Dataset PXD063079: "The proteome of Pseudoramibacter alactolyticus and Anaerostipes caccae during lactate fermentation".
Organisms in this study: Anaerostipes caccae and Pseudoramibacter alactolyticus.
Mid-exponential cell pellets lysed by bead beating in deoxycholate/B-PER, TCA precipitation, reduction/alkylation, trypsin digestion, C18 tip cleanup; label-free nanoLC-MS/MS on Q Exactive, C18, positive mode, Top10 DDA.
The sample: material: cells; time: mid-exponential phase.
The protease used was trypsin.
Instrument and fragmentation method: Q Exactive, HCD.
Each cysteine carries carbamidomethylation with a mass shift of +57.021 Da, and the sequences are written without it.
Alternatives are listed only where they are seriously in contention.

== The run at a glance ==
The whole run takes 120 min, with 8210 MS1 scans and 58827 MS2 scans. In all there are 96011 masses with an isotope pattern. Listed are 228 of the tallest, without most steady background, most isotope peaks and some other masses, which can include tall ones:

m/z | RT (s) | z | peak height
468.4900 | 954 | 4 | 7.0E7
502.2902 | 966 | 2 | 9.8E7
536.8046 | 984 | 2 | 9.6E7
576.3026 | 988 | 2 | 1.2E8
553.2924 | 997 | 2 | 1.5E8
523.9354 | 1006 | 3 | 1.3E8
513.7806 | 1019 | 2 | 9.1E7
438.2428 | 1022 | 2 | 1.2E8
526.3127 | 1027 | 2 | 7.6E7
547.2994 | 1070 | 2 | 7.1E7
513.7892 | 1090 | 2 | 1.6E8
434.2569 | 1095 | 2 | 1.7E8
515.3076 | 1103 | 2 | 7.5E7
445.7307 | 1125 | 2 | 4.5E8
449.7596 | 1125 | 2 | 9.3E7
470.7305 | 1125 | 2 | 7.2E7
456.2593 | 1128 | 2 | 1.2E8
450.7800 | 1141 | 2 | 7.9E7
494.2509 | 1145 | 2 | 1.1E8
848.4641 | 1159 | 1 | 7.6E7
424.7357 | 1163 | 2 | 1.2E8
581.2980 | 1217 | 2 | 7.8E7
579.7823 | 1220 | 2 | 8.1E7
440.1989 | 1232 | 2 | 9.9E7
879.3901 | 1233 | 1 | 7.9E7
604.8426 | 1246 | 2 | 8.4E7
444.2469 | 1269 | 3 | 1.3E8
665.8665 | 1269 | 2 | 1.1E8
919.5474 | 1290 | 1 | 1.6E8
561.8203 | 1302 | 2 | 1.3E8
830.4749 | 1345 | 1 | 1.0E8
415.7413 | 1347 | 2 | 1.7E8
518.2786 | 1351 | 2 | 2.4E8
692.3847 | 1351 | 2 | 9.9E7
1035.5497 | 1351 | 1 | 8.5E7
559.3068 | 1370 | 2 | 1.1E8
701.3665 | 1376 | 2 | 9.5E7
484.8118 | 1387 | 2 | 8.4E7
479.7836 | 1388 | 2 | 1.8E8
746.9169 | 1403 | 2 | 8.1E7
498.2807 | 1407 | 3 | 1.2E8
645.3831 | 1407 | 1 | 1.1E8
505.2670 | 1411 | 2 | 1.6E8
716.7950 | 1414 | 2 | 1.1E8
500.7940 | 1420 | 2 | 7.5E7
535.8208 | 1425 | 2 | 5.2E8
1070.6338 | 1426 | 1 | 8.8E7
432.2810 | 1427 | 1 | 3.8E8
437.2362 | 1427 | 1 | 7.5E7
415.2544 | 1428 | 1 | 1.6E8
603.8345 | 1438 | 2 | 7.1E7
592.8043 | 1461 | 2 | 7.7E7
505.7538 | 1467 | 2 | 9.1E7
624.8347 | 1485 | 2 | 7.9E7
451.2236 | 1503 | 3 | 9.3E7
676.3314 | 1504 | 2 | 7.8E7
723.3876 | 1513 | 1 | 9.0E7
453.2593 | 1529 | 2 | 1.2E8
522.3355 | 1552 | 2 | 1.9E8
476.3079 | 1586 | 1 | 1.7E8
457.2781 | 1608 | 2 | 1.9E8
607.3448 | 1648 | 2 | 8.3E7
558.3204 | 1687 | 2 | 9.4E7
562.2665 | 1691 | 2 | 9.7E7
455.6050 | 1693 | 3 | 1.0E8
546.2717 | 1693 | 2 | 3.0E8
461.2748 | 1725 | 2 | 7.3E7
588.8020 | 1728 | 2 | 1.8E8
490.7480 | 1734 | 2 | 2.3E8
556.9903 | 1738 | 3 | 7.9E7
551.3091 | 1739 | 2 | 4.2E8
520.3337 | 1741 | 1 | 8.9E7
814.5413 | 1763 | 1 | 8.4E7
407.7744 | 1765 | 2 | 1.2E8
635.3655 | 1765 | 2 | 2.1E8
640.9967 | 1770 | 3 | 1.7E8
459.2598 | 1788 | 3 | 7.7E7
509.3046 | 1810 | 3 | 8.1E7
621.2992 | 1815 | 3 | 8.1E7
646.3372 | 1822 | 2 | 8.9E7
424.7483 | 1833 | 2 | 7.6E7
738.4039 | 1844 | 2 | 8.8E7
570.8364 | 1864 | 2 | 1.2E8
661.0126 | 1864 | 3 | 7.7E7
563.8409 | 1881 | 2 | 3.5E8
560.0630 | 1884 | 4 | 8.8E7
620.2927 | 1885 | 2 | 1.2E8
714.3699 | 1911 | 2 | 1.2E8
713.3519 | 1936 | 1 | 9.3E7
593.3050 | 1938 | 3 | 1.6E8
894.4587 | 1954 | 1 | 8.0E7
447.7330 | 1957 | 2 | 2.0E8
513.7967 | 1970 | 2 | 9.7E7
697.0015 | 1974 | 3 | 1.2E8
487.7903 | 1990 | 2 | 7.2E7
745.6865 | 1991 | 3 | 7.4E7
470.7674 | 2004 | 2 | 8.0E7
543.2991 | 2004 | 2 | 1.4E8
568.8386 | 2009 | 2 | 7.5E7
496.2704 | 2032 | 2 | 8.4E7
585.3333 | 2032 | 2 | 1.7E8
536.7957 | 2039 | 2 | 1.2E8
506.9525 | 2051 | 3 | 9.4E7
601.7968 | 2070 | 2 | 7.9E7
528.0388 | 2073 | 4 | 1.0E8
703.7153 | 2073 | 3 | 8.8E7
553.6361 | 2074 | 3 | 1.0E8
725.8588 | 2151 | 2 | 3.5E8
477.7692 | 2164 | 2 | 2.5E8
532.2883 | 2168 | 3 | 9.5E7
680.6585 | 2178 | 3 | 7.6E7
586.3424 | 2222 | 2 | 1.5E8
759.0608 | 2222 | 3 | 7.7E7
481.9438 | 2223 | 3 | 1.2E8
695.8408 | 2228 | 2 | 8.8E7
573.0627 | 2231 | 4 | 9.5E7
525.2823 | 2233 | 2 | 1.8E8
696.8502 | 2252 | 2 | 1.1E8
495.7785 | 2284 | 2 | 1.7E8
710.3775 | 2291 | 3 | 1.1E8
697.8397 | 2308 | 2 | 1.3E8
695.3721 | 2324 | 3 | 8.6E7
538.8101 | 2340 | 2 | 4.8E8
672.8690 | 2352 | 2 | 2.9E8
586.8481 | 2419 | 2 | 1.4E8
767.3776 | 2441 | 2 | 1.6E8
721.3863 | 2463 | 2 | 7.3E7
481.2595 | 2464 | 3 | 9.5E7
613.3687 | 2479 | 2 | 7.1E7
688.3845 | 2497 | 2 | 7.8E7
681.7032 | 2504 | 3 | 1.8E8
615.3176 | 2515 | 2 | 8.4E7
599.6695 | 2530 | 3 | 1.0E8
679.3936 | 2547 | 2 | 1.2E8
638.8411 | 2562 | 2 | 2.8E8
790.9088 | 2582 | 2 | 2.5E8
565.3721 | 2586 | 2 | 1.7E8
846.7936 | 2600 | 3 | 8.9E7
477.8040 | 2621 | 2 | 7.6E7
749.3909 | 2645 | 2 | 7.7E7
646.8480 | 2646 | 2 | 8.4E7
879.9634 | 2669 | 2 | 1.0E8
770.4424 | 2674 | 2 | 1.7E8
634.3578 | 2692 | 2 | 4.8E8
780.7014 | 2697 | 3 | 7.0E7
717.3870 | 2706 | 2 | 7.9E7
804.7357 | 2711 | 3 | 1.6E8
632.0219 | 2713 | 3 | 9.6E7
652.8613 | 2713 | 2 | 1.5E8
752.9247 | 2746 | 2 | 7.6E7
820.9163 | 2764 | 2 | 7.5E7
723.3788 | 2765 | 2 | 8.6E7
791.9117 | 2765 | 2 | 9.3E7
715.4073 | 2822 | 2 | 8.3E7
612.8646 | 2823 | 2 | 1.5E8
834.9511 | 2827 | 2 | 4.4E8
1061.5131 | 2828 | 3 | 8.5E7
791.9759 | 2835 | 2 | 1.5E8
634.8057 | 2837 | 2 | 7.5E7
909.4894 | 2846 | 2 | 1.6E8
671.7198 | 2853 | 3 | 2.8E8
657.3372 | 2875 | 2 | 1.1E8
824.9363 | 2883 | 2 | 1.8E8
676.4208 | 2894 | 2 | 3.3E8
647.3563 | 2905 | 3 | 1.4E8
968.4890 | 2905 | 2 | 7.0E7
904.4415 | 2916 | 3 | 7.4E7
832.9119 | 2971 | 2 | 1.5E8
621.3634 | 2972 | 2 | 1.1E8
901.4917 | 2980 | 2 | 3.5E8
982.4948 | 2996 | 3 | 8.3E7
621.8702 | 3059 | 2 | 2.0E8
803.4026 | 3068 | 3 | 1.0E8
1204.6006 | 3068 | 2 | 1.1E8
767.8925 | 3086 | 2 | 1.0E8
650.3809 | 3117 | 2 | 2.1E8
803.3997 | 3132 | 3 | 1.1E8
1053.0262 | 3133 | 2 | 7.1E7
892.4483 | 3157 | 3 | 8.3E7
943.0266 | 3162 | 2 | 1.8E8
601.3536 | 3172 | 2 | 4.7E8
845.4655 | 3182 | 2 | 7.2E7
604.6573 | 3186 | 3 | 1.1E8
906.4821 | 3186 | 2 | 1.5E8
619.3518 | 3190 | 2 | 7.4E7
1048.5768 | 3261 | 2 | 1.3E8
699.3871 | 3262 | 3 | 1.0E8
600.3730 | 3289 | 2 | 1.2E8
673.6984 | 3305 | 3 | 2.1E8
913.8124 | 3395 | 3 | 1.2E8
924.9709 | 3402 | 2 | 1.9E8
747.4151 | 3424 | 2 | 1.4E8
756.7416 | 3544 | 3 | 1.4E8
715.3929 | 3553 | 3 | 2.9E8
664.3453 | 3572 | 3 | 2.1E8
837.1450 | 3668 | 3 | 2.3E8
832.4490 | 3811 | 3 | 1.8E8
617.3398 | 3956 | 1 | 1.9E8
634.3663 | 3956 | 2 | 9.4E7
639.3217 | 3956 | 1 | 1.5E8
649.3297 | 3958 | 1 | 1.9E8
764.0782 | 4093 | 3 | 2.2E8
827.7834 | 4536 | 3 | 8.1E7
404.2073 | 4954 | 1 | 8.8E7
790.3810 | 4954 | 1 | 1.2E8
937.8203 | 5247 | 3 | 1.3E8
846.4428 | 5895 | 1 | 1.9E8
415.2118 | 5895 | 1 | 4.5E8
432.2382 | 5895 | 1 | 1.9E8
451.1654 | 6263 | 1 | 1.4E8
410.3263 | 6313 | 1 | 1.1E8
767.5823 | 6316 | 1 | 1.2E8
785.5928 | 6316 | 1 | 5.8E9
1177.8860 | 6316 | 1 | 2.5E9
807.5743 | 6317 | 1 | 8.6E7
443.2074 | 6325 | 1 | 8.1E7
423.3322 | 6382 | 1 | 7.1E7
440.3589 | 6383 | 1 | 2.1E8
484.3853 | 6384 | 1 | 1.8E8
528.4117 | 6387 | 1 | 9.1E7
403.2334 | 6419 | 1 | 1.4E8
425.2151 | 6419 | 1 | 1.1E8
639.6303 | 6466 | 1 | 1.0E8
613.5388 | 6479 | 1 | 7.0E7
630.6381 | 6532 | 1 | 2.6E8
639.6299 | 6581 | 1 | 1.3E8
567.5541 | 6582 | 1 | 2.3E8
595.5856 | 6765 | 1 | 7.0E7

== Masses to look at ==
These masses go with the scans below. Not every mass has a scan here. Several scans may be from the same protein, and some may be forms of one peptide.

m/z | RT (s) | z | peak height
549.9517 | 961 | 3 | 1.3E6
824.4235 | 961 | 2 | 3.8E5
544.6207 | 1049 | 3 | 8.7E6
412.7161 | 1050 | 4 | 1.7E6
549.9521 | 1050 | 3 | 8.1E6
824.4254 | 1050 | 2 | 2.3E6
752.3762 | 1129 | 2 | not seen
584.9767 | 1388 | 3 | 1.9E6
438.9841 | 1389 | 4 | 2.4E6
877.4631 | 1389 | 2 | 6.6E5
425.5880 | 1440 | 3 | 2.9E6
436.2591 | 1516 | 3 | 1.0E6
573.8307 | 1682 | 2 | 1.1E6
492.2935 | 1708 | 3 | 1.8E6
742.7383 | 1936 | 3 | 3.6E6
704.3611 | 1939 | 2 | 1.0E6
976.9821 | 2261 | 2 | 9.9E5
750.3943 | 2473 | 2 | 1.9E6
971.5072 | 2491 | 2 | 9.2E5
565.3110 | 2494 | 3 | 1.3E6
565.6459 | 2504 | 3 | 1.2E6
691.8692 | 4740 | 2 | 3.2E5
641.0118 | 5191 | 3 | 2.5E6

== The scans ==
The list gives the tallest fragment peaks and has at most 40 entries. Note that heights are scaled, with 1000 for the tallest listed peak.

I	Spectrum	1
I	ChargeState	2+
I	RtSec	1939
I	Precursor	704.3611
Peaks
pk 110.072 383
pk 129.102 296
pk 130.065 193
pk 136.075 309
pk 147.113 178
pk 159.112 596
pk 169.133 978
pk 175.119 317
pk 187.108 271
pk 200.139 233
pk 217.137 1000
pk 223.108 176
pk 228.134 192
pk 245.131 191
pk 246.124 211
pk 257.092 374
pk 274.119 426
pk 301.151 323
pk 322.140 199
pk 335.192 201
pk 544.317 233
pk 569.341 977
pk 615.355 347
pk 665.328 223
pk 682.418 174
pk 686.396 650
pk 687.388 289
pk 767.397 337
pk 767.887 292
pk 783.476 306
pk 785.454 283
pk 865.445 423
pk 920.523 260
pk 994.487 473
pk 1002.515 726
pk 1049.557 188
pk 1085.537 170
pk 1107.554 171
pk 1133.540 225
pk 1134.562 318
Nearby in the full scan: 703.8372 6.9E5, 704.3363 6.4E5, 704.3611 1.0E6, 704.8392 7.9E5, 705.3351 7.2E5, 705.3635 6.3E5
First choice: SVNLETVCGITSK (99%)
Fragment ions: 147.113 [y1+ +K] | 335.192 [y3+ +TS] | 665.328 [y6+ +CGI] | 865.445 [y8+ +TV] | 994.487 [y9+ +E] | 187.108 [b2+ +SV] | 301.151 [b3+ +N] | 129.102 [y1-H2O+] | 159.112 [a2+]
Likely co-fragmented peptide: AWM(ox)GCVAAGIAQR/2 at m/z 703.84, with 175.119 [y1+] | 544.317 [y5+] | 615.355 [y6+] | 686.396 [y7+] | 1002.515 [y10+]

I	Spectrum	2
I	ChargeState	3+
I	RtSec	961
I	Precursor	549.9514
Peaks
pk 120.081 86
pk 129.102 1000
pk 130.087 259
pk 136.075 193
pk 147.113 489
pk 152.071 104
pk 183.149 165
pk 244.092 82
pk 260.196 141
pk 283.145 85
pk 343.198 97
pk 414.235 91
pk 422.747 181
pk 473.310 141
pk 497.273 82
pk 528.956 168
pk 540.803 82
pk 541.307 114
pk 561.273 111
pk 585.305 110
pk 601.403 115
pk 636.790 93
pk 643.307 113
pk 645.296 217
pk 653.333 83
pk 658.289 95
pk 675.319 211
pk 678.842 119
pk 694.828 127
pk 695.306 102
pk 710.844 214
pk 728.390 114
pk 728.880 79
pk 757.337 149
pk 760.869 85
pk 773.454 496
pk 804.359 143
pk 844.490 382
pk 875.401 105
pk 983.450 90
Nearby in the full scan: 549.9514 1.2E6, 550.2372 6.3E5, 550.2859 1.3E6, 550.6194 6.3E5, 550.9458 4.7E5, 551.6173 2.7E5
First choice: KVDAM(ox)NEAGDKNVIK (99%)
Fragment ions: 147.113 [y1+ +K] | 260.196 [y2+ +I] | 473.310 [y4+ +NV] | 601.403 [y5+ +K] | 773.454 [y7+ +GD] | 844.490 [y8+ +A] | 422.747 [y8++] | 653.333 [y12++] | 710.844 [y13++ +D] | 343.198 [b3+ +KVD] | 414.235 [b4+ +A] | 561.273 [b5+ +M(ox)] | 675.319 [b6+ +N] | 804.359 [b7+ +E] | 875.401 [b8+ +A] | 645.296 [b12++] | 694.828 [b13++ +V] | 129.102 [y1-H2O+] | 130.087 [y1-NH3+] | 678.842 [y13-CH4SO++] | 497.273 [b5-CH4SO+] | 658.289 [b6-NH3+] | 983.450 [b10-CH4SO+] | 636.790 [b12-NH3++] | 244.092 [int. NE]

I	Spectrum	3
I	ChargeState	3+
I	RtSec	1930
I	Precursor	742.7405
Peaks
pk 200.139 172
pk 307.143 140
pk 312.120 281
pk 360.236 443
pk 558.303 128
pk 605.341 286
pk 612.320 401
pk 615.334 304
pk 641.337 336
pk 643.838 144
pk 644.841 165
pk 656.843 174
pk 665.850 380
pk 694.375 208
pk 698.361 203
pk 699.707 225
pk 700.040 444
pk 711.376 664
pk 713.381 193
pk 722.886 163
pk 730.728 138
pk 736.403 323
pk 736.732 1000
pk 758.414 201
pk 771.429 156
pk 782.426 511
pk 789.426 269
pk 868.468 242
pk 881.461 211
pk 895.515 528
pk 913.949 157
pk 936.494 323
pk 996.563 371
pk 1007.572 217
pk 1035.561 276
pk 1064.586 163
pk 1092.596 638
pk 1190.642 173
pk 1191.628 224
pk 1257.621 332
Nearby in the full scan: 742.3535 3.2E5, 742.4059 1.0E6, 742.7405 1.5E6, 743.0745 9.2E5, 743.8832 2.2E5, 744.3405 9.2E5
First choice: RSTIFPSFVGHTIAVHDGRK with an M+1 precursor (99%)
Fragment ions: 360.236 [y3+ +GRK] | 612.320 [y5+ +HD] | 782.426 [y7+ +AV] | 895.515 [y8+ +I] | 996.563 [y9+ +T] | 1190.642 [y11+ +GH] | 605.341 [b5+] | 789.426 [b7+ +PS] | 936.494 [b8+ +F] | 1035.561 [b9+ +V] | 1092.596 [b10+ +G] | 615.334 [b11++ +H] | 665.850 [b12++ +T] | 558.303 [y10-H2O++] | 656.843 [b12-H2O++] | 713.381 [b13-H2O++] | 1007.572 [a9+] | 1064.586 [a10+] | 736.403 [parent-H2O+++] | 736.732 [parent-NH3+++]

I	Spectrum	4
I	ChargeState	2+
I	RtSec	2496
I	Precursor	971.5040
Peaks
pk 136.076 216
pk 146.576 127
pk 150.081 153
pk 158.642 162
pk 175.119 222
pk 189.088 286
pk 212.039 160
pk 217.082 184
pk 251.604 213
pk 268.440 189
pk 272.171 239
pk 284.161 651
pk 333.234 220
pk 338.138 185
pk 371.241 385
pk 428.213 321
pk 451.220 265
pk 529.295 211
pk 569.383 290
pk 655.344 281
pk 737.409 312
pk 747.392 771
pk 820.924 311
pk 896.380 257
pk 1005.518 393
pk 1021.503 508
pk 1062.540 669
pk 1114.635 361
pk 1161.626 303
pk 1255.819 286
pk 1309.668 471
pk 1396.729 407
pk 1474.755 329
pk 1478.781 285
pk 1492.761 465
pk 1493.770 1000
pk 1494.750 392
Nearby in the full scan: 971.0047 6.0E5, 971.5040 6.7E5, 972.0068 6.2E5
First choice: STIFPSFVGHTIAVHDGR with an M+1 precursor (90%)
Fragment ions: 175.119 [y1+ +R] | 1005.518 [y9+] | 1062.540 [y10+ +G] | 1161.626 [y11+ +V] | 1492.761 [y14+ +PSF] | 189.088 [b2+ +ST] | 1474.755 [y14-H2O+] | 284.161 [b3-H2O+] | 1493.770 [y14+ isotope]

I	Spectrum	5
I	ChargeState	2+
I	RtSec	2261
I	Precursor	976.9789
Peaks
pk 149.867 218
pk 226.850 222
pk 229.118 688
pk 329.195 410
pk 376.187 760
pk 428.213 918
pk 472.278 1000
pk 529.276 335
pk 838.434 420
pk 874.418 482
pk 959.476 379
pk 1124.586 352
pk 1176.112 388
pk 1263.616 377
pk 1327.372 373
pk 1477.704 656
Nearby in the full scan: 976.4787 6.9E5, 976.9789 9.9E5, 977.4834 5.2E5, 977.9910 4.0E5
First choice: DLFVSQSSLTGESEPVEK with an M+1 precursor (90%)
Fragment ions: 472.278 [y4+] | 874.418 [y8+] | 1477.704 [y14+] | 229.118 [b2+ +DL] | 376.187 [b3+ +F]

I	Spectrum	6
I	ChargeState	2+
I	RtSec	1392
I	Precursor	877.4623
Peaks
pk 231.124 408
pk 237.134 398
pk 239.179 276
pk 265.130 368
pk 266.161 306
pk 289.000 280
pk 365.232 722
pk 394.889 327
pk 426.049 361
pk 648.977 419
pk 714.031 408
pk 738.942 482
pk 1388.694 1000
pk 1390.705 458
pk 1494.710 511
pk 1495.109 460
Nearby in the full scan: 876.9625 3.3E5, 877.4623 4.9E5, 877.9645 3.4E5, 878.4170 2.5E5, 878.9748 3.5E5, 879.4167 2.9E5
First choice: KHVPVYITEDMVGHK with an M+1 precursor (25%)
Fragment ions: 1388.694 [y12+] | 266.161 [b2+ +KH] | 365.232 [b3+ +V]

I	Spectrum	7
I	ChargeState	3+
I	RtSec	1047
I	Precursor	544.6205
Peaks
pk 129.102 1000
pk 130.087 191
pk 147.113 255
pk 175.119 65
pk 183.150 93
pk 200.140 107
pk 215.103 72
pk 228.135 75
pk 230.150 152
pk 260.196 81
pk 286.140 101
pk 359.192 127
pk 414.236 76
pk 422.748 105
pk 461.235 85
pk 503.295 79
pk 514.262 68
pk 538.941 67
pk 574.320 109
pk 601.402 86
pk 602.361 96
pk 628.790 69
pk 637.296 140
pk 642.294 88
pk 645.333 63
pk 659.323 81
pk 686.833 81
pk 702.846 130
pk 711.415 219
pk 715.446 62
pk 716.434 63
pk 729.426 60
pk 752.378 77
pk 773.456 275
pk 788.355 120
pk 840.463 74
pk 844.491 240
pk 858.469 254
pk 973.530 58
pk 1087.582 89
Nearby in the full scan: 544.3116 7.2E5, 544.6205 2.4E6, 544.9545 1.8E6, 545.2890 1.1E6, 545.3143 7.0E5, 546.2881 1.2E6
Against scan 2, this peptide measures about 15.99 Da lighter. Recurring here: scan 2's b4+, y1+, y2+, y5+, y7+, y8+ and y8++. Moved by the same mass, divided by the ion's charge: scan 2's b6+ to 659.323, b7+ to 788.355, b12++ to 637.296, b13++ to 686.833, y12++ to 645.333.
First choice: KVDAMNEAGDKNVIK (99%)
Fragment ions: 147.113 [y1+ +K] | 260.196 [y2+ +I] | 601.402 [y5+ +KNV] | 716.434 [y6+ +D] | 773.456 [y7+ +G] | 844.491 [y8+ +A] | 422.748 [y8++] | 973.530 [y9+ +E] | 1087.582 [y10+ +N] | 645.333 [y12++ +AM] | 702.846 [y13++ +D] | 752.378 [y14++ +V] | 414.236 [b4+] | 659.323 [b6+ +MN] | 788.355 [b7+ +E] | 637.296 [b12++] | 686.833 [b13++ +V] | 129.102 [y1-H2O+] | 130.087 [y1-NH3+] | 642.294 [b6-NH3+] | 628.790 [b12-NH3++] | 538.941 [parent-NH3+++] | 215.103 [int. VD] | 286.140 [int. VDA]

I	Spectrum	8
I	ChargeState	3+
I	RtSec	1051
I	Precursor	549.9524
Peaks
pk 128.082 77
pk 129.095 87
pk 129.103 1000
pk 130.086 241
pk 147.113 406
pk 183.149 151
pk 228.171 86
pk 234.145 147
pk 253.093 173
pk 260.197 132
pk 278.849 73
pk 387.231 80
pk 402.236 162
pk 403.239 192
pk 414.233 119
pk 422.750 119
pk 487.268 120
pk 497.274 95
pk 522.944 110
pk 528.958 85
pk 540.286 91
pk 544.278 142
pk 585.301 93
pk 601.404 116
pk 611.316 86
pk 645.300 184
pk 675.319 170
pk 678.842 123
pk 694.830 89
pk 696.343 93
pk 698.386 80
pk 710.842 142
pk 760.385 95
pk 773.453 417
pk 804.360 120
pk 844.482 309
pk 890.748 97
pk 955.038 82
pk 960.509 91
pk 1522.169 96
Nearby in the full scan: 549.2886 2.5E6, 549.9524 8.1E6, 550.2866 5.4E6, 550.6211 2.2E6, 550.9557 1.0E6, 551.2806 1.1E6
Same precursor as scan 2. Shared peaks include that scan's b13++, y1+, y2+, y5+, y7+, y8+, y8++ and y13++.
First choice: KVDAM(ox)NEAGDKNVIK (99%)
Fragment ions: 147.113 [y1+ +K] | 260.197 [y2+ +I] | 601.404 [y5+ +KNV] | 773.453 [y7+ +GD] | 387.231 [y7++] | 844.482 [y8+ +A] | 422.750 [y8++] | 487.268 [y9++ +E] | 710.842 [y13++] | 760.385 [y14++ +V] | 228.171 [b2+ +KV] | 414.233 [b4+ +DA] | 675.319 [b6+ +M(ox)N] | 804.360 [b7+ +E] | 645.300 [b12++] | 694.830 [b13++ +V] | 129.103 [y1-H2O+] | 130.086 [y1-NH3+] | 678.842 [y13-CH4SO++] | 497.274 [b5-CH4SO+] | 611.316 [b6-CH4SO+] | 544.278 [parent-NH3+++]

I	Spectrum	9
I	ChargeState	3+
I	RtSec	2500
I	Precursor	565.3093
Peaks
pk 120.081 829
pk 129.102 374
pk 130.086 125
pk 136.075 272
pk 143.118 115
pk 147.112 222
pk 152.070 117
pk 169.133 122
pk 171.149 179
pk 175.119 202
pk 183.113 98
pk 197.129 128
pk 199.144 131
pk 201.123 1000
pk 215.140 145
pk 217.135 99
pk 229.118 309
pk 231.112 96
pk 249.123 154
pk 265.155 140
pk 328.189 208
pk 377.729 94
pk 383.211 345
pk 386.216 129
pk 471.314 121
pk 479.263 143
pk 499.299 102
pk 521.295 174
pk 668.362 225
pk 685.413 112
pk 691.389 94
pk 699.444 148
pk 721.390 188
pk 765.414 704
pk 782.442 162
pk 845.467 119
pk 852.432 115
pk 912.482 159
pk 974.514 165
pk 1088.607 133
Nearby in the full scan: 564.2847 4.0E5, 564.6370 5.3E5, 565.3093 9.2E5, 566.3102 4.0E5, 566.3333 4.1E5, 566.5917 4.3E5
First choice: LNKETPVFPFSSLSK (90%)
Fragment ions: 147.112 [y1+ +K] | 521.295 [y5+] | 668.362 [y6+ +F] | 765.414 [y7+ +P] | 383.211 [y7++] | 912.482 [y8+ +F] | 782.442 [b7+] | 129.102 [y1-H2O+] | 130.086 [y1-NH3+] | 120.081 [imm. F]

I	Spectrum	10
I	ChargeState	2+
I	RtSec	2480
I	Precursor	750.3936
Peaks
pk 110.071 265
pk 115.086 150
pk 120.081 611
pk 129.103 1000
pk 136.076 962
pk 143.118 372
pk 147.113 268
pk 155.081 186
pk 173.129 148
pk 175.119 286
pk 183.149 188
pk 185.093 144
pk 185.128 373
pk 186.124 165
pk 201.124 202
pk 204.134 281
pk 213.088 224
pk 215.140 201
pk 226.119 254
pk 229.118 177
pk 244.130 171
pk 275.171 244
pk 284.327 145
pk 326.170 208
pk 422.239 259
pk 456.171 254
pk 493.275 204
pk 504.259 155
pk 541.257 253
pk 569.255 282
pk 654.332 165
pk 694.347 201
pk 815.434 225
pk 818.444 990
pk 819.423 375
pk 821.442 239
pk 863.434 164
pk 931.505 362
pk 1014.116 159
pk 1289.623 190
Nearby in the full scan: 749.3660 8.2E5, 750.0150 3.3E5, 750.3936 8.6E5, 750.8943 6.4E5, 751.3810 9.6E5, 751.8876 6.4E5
First choice: LPDNELPEVAFAGK (99%)
Fragment ions: 147.113 [y1+ +K] | 204.134 [y2+ +G] | 275.171 [y3+ +A] | 422.239 [y4+ +F] | 493.275 [y5+ +A] | 818.444 [y8+ +PEV] | 1289.623 [y12+] | 326.170 [b3+ +LPD] | 569.255 [b5+ +NE] | 129.103 [y1-H2O+] | 186.124 [y2-H2O+] | 183.149 [a2+] | 541.257 [a5+] | 456.171 [int. PDNE] | 120.081 [imm. F]

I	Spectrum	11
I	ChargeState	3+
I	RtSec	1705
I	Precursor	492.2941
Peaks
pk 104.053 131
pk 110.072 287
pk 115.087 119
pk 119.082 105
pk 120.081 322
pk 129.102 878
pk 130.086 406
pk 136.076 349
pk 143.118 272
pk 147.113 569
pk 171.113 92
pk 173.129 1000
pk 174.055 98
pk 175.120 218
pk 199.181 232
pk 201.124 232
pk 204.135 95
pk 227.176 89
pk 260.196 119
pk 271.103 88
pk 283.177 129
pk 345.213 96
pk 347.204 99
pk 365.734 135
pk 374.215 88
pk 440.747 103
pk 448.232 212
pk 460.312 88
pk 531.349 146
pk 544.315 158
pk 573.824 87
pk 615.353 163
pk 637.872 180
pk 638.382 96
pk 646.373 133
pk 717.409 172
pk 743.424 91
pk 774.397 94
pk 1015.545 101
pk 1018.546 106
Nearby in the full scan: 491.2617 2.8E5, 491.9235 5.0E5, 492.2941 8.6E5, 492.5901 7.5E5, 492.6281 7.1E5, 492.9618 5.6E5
First choice: SLKKGPFADASLLK (99%)
Fragment ions: 147.113 [y1+ +K] | 260.196 [y2+ +L] | 460.312 [y4+ +SL] | 531.349 [y5+ +A] | 646.373 [y6+ +D] | 717.409 [y7+ +A] | 1018.546 [y10+ +GPF] | 573.824 [y11++ +K] | 637.872 [y12++ +K] | 201.124 [b2+ +SL] | 1015.545 [b10+] | 129.102 [y1-H2O+] | 130.086 [y1-NH3+] | 173.129 [a2+] | 199.181 [int. LL-CO] | 227.176 [int. LL] | 283.177 [int. KGP] | 120.081 [imm. F]

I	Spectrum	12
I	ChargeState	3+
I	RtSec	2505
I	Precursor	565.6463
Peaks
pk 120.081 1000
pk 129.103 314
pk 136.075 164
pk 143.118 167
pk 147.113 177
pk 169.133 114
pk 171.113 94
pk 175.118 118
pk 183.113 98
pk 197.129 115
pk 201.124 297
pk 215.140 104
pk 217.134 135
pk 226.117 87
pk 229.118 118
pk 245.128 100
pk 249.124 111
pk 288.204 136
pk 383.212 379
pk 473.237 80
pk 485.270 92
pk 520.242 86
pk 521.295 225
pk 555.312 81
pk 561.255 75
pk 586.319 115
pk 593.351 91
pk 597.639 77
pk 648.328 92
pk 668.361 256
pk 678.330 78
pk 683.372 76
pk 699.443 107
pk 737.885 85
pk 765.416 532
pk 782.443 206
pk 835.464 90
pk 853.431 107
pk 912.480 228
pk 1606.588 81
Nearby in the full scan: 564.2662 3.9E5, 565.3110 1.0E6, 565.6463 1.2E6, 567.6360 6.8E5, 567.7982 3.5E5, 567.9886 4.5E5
First choice: LNKETPVFPFSSLSK with an M+1 precursor (99%)
Fragment ions: 147.113 [y1+ +K] | 521.295 [y5+] | 668.361 [y6+ +F] | 765.416 [y7+ +P] | 383.212 [y7++] | 912.480 [y8+ +F] | 485.270 [b4+] | 586.319 [b5+ +T] | 683.372 [b6+ +P] | 782.443 [b7+ +V] | 129.103 [y1-H2O+] | 169.133 [int. PV-CO] | 183.113 [int. SL-H2O] | 197.129 [int. PV] | 201.124 [int. SL] | 217.134 [int. FP-CO] | 245.128 [int. FP] | 473.237 [int. NKET] | 120.081 [imm. F]

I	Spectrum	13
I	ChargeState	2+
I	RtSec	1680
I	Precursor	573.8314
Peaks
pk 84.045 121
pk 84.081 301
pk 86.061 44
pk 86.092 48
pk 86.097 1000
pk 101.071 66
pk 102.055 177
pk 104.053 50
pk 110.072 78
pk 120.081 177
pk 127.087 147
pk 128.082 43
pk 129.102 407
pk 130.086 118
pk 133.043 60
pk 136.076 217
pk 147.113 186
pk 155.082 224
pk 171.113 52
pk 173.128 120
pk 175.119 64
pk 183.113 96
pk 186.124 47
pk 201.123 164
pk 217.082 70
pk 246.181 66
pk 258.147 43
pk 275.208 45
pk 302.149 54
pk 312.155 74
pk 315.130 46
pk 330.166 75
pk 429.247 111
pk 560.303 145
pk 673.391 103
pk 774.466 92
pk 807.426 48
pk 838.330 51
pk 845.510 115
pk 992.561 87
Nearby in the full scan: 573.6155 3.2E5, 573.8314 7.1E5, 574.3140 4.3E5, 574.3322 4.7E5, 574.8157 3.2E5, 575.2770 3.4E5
First choice: GPFADASLLKK (99%)
Fragment ions: 147.113 [y1+ +K] | 275.208 [y2+ +K] | 774.466 [y7+] | 845.510 [y8+ +A] | 155.082 [b2+ +GP] | 302.149 [b3+ +F] | 129.102 [y1-H2O+] | 130.086 [y1-NH3+] | 127.087 [a2+] | 173.128 [int. SL-CO] | 183.113 [int. SL-H2O] | 201.123 [int. SL] | 84.081 [imm. K-NH3] | 86.097 [imm. L/I] | 120.081 [imm. F]

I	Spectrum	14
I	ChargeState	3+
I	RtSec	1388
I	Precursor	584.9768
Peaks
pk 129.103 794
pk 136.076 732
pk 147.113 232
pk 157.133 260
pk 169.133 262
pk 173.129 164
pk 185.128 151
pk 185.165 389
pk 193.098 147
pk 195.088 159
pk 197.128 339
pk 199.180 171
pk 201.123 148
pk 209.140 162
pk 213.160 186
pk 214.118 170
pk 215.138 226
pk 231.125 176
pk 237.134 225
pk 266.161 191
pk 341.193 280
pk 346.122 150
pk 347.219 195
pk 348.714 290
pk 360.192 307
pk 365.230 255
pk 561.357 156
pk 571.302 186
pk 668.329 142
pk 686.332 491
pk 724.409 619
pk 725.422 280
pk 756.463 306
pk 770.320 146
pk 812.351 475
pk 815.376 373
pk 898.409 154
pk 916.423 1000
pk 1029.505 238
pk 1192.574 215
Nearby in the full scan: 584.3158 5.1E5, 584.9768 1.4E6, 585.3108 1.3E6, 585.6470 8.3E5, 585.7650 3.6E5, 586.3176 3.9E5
First choice: KHVPVYITEDMVGHK (99%)
Fragment ions: 147.113 [y1+ +K] | 341.193 [y3+ +GH] | 571.302 [y5+ +MV] | 686.332 [y6+ +D] | 815.376 [y7+ +E] | 916.423 [y8+ +T] | 1029.505 [y9+ +I] | 1192.574 [y10+ +Y] | 266.161 [b2+ +KH] | 365.230 [b3+ +V] | 561.357 [b5+ +PV] | 724.409 [b6+ +Y] | 129.103 [y1-H2O+] | 668.329 [y6-H2O+] | 898.409 [y8-H2O+] | 347.219 [b3-H2O+] | 169.133 [int. VP-CO] | 195.088 [int. GH] | 197.128 [int. VP] | 209.140 [int. HV-CO] | 215.138 [int. IT] | 237.134 [int. HV] | 346.122 [int. TED] | 360.192 [int. PVY] | 136.076 [imm. Y]

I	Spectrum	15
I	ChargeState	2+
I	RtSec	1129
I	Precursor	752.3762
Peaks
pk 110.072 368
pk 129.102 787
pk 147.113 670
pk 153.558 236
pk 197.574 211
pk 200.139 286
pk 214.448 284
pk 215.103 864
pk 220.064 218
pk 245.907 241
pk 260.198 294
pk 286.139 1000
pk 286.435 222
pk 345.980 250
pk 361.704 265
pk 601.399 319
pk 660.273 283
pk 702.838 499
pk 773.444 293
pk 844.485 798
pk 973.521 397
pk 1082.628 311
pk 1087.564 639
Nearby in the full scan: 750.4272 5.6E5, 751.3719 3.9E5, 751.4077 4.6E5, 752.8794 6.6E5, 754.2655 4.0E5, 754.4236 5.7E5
Relative to scan 7, this peptide measures about 128.10 Da lighter. The peaks in common include that scan's y1+, y2+, y5+, y7+, y8+, y9+, y10+ and y13++. Shifted by that mass: that scan's b4+ to 286.139 (b3+ here).
First choice: VDAMNEAGDKNVIK (99%)
Fragment ions: 147.113 [y1+ +K] | 260.198 [y2+ +I] | 601.399 [y5+ +KNV] | 773.444 [y7+ +GD] | 844.485 [y8+ +A] | 973.521 [y9+ +E] | 1087.564 [y10+ +N] | 702.838 [y13++ +DAM] | 215.103 [b2+ +VD] | 286.139 [b3+ +A] | 660.273 [b6+ +MNE] | 129.102 [y1-H2O+]

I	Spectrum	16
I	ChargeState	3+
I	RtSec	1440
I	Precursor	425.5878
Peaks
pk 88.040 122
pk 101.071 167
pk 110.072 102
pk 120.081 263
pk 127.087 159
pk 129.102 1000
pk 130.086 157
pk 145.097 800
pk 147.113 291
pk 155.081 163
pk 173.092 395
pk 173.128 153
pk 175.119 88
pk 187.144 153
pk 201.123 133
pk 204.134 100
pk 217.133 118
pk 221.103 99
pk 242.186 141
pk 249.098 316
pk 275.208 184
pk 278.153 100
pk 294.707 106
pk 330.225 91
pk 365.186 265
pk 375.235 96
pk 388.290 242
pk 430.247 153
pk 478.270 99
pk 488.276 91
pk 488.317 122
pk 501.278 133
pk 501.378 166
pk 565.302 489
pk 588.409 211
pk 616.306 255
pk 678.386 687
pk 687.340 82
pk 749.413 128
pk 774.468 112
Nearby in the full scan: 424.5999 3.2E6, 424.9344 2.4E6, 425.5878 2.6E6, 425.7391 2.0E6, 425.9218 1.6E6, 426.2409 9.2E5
Relative to scan 13, the neutral mass is about 128.09 Da heavier. Recurring here: that scan's y1+, y2+ and y7+. Moved by the same mass: that scan's b3+ to 430.247 (b4+ here).
First choice: KGPFADASLLKK (99%)
Fragment ions: 147.113 [y1+ +K] | 275.208 [y2+ +K] | 388.290 [y3+ +L] | 501.378 [y4+ +L] | 588.409 [y5+ +S] | 294.707 [y5++] | 330.225 [y6++ +A] | 774.468 [y7+ +D] | 430.247 [b4+] | 501.278 [b5+ +A] | 616.306 [b6+ +D] | 687.340 [b7+ +A] | 129.102 [y1-H2O+] | 130.086 [y1-NH3+] | 488.276 [y9-NH3++] | 88.040 [imm. D] | 120.081 [imm. F]

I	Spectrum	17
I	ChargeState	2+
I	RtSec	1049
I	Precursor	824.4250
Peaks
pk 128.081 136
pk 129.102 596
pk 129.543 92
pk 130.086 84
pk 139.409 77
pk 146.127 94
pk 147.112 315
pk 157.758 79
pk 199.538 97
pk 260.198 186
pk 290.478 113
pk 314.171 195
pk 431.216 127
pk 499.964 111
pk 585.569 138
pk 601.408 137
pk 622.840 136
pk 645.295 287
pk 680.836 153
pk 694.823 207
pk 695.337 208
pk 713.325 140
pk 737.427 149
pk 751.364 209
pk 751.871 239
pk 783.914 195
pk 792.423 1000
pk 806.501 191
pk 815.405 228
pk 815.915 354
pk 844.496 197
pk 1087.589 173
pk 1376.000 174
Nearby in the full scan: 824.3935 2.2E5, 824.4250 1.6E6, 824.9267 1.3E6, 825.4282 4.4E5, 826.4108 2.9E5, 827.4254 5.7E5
The same neutral mass as scan 8, at another charge and at about the same time. The peaks in common include scan 8's b12++, b13++, y1+, y2+, y5+ and y8+.
First choice: KVDAM(ox)NEAGDKNVIK (90%)
Fragment ions: 147.112 [y1+ +K] | 260.198 [y2+ +I] | 601.408 [y5+ +KNV] | 844.496 [y8+ +AGD] | 1087.589 [y10+ +NE] | 645.295 [b12++] | 694.823 [b13++ +V] | 751.364 [b14++ +I] | 129.102 [y1-H2O+] | 130.086 [y1-NH3+] | 751.871 [y14-NH3++] | 792.423 [parent-CH4SO++] | 815.405 [parent-H2O++] | 815.915 [parent-NH3++]

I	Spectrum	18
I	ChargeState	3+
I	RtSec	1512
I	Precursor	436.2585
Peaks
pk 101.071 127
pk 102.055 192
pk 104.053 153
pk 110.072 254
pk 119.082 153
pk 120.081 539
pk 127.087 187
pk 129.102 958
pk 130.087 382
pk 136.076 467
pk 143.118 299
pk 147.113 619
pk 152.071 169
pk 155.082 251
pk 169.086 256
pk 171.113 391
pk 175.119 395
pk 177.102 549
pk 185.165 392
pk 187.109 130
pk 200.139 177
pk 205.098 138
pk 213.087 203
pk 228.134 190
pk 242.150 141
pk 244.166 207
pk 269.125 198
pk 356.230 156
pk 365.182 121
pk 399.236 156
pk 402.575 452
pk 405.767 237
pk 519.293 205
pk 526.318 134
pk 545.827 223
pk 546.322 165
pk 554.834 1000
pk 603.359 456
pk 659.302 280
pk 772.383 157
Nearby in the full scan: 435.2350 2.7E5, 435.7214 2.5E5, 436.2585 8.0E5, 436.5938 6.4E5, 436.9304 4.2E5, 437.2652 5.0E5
First choice: unidentified

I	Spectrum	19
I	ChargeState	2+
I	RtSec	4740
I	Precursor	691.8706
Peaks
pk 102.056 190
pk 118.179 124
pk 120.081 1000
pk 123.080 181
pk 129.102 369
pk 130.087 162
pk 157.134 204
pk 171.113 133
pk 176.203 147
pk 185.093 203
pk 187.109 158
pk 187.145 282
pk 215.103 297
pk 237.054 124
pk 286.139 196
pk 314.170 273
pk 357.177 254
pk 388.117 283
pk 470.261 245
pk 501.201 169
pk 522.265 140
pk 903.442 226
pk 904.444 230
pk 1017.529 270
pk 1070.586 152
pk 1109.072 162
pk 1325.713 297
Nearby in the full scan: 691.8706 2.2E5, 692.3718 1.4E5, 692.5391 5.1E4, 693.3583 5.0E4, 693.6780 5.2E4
First choice: GLDAEAVHVSRTK (60%)
Fragment ions: 1325.713 [y12+] | 171.113 [b2+ +GL] | 286.139 [b3+ +D] | 357.177 [b4+ +A] | 129.102 [y1-H2O+] | 130.087 [y1-NH3+] | 102.056 [imm. E]

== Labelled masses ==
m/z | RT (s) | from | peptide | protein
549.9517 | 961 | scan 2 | KVDAM(ox)NEAGDKNVIK | rpsS
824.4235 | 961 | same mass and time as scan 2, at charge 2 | KVDAM(ox)NEAGDKNVIK | rpsS
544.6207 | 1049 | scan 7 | KVDAMNEAGDKNVIK | rpsS
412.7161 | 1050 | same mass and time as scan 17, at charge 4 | KVDAM(ox)NEAGDKNVIK | rpsS
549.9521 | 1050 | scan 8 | KVDAM(ox)NEAGDKNVIK | rpsS
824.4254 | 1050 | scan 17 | KVDAM(ox)NEAGDKNVIK | rpsS
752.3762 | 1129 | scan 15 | VDAMNEAGDKNVIK | rpsS
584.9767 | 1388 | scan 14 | KHVPVYITEDMVGHK | rpsS
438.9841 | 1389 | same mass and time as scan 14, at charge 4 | KHVPVYITEDMVGHK | rpsS
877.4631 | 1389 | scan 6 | KHVPVYITEDMVGHK with an M+1 precursor (only a guess) | rpsS, if the peptide is right
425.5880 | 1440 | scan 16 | KGPFADASLLKK | rpsS
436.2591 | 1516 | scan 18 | unknown | -
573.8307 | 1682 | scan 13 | GPFADASLLKK | rpsS
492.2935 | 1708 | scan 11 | SLKKGPFADASLLK | rpsS
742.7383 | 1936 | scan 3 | RSTIFPSFVGHTIAVHDGRK with an M+1 precursor | rpsS
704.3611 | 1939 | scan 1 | SVNLETVCGITSK | engB
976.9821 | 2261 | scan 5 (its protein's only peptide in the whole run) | DLFVSQSSLTGESEPVEK with an M+1 precursor | mgtA (rests on one peptide)
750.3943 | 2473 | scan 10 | LPDNELPEVAFAGK | engB
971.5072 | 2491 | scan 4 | STIFPSFVGHTIAVHDGR with an M+1 precursor | rpsS
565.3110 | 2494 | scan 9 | LNKETPVFPFSSLSK | engB
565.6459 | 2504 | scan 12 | LNKETPVFPFSSLSK with an M+1 precursor | engB
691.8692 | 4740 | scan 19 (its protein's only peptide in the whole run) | GLDAEAVHVSRTK (uncertain) | mgtA, if the peptide is right (rests on one peptide)
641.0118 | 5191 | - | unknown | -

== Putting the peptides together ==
- Scans 1, 9, 10 and 12: 3 peptides of Probable GTP-binding protein EngB (engB, B0MIW3, Anaerostipes caccae). These scans cover residues 5-31 and 165-179 of its 204 residues.
- Scans 2, 3, 4, 7, 8, 11, 13, 14, 15, 16 and 17: 8 peptides of Small ribosomal subunit protein uS19 (rpsS, B0MGU1, Anaerostipes caccae). These scans cover residues 4-32 and 37-70 of its 93 residues. Scan 6 may belong here too.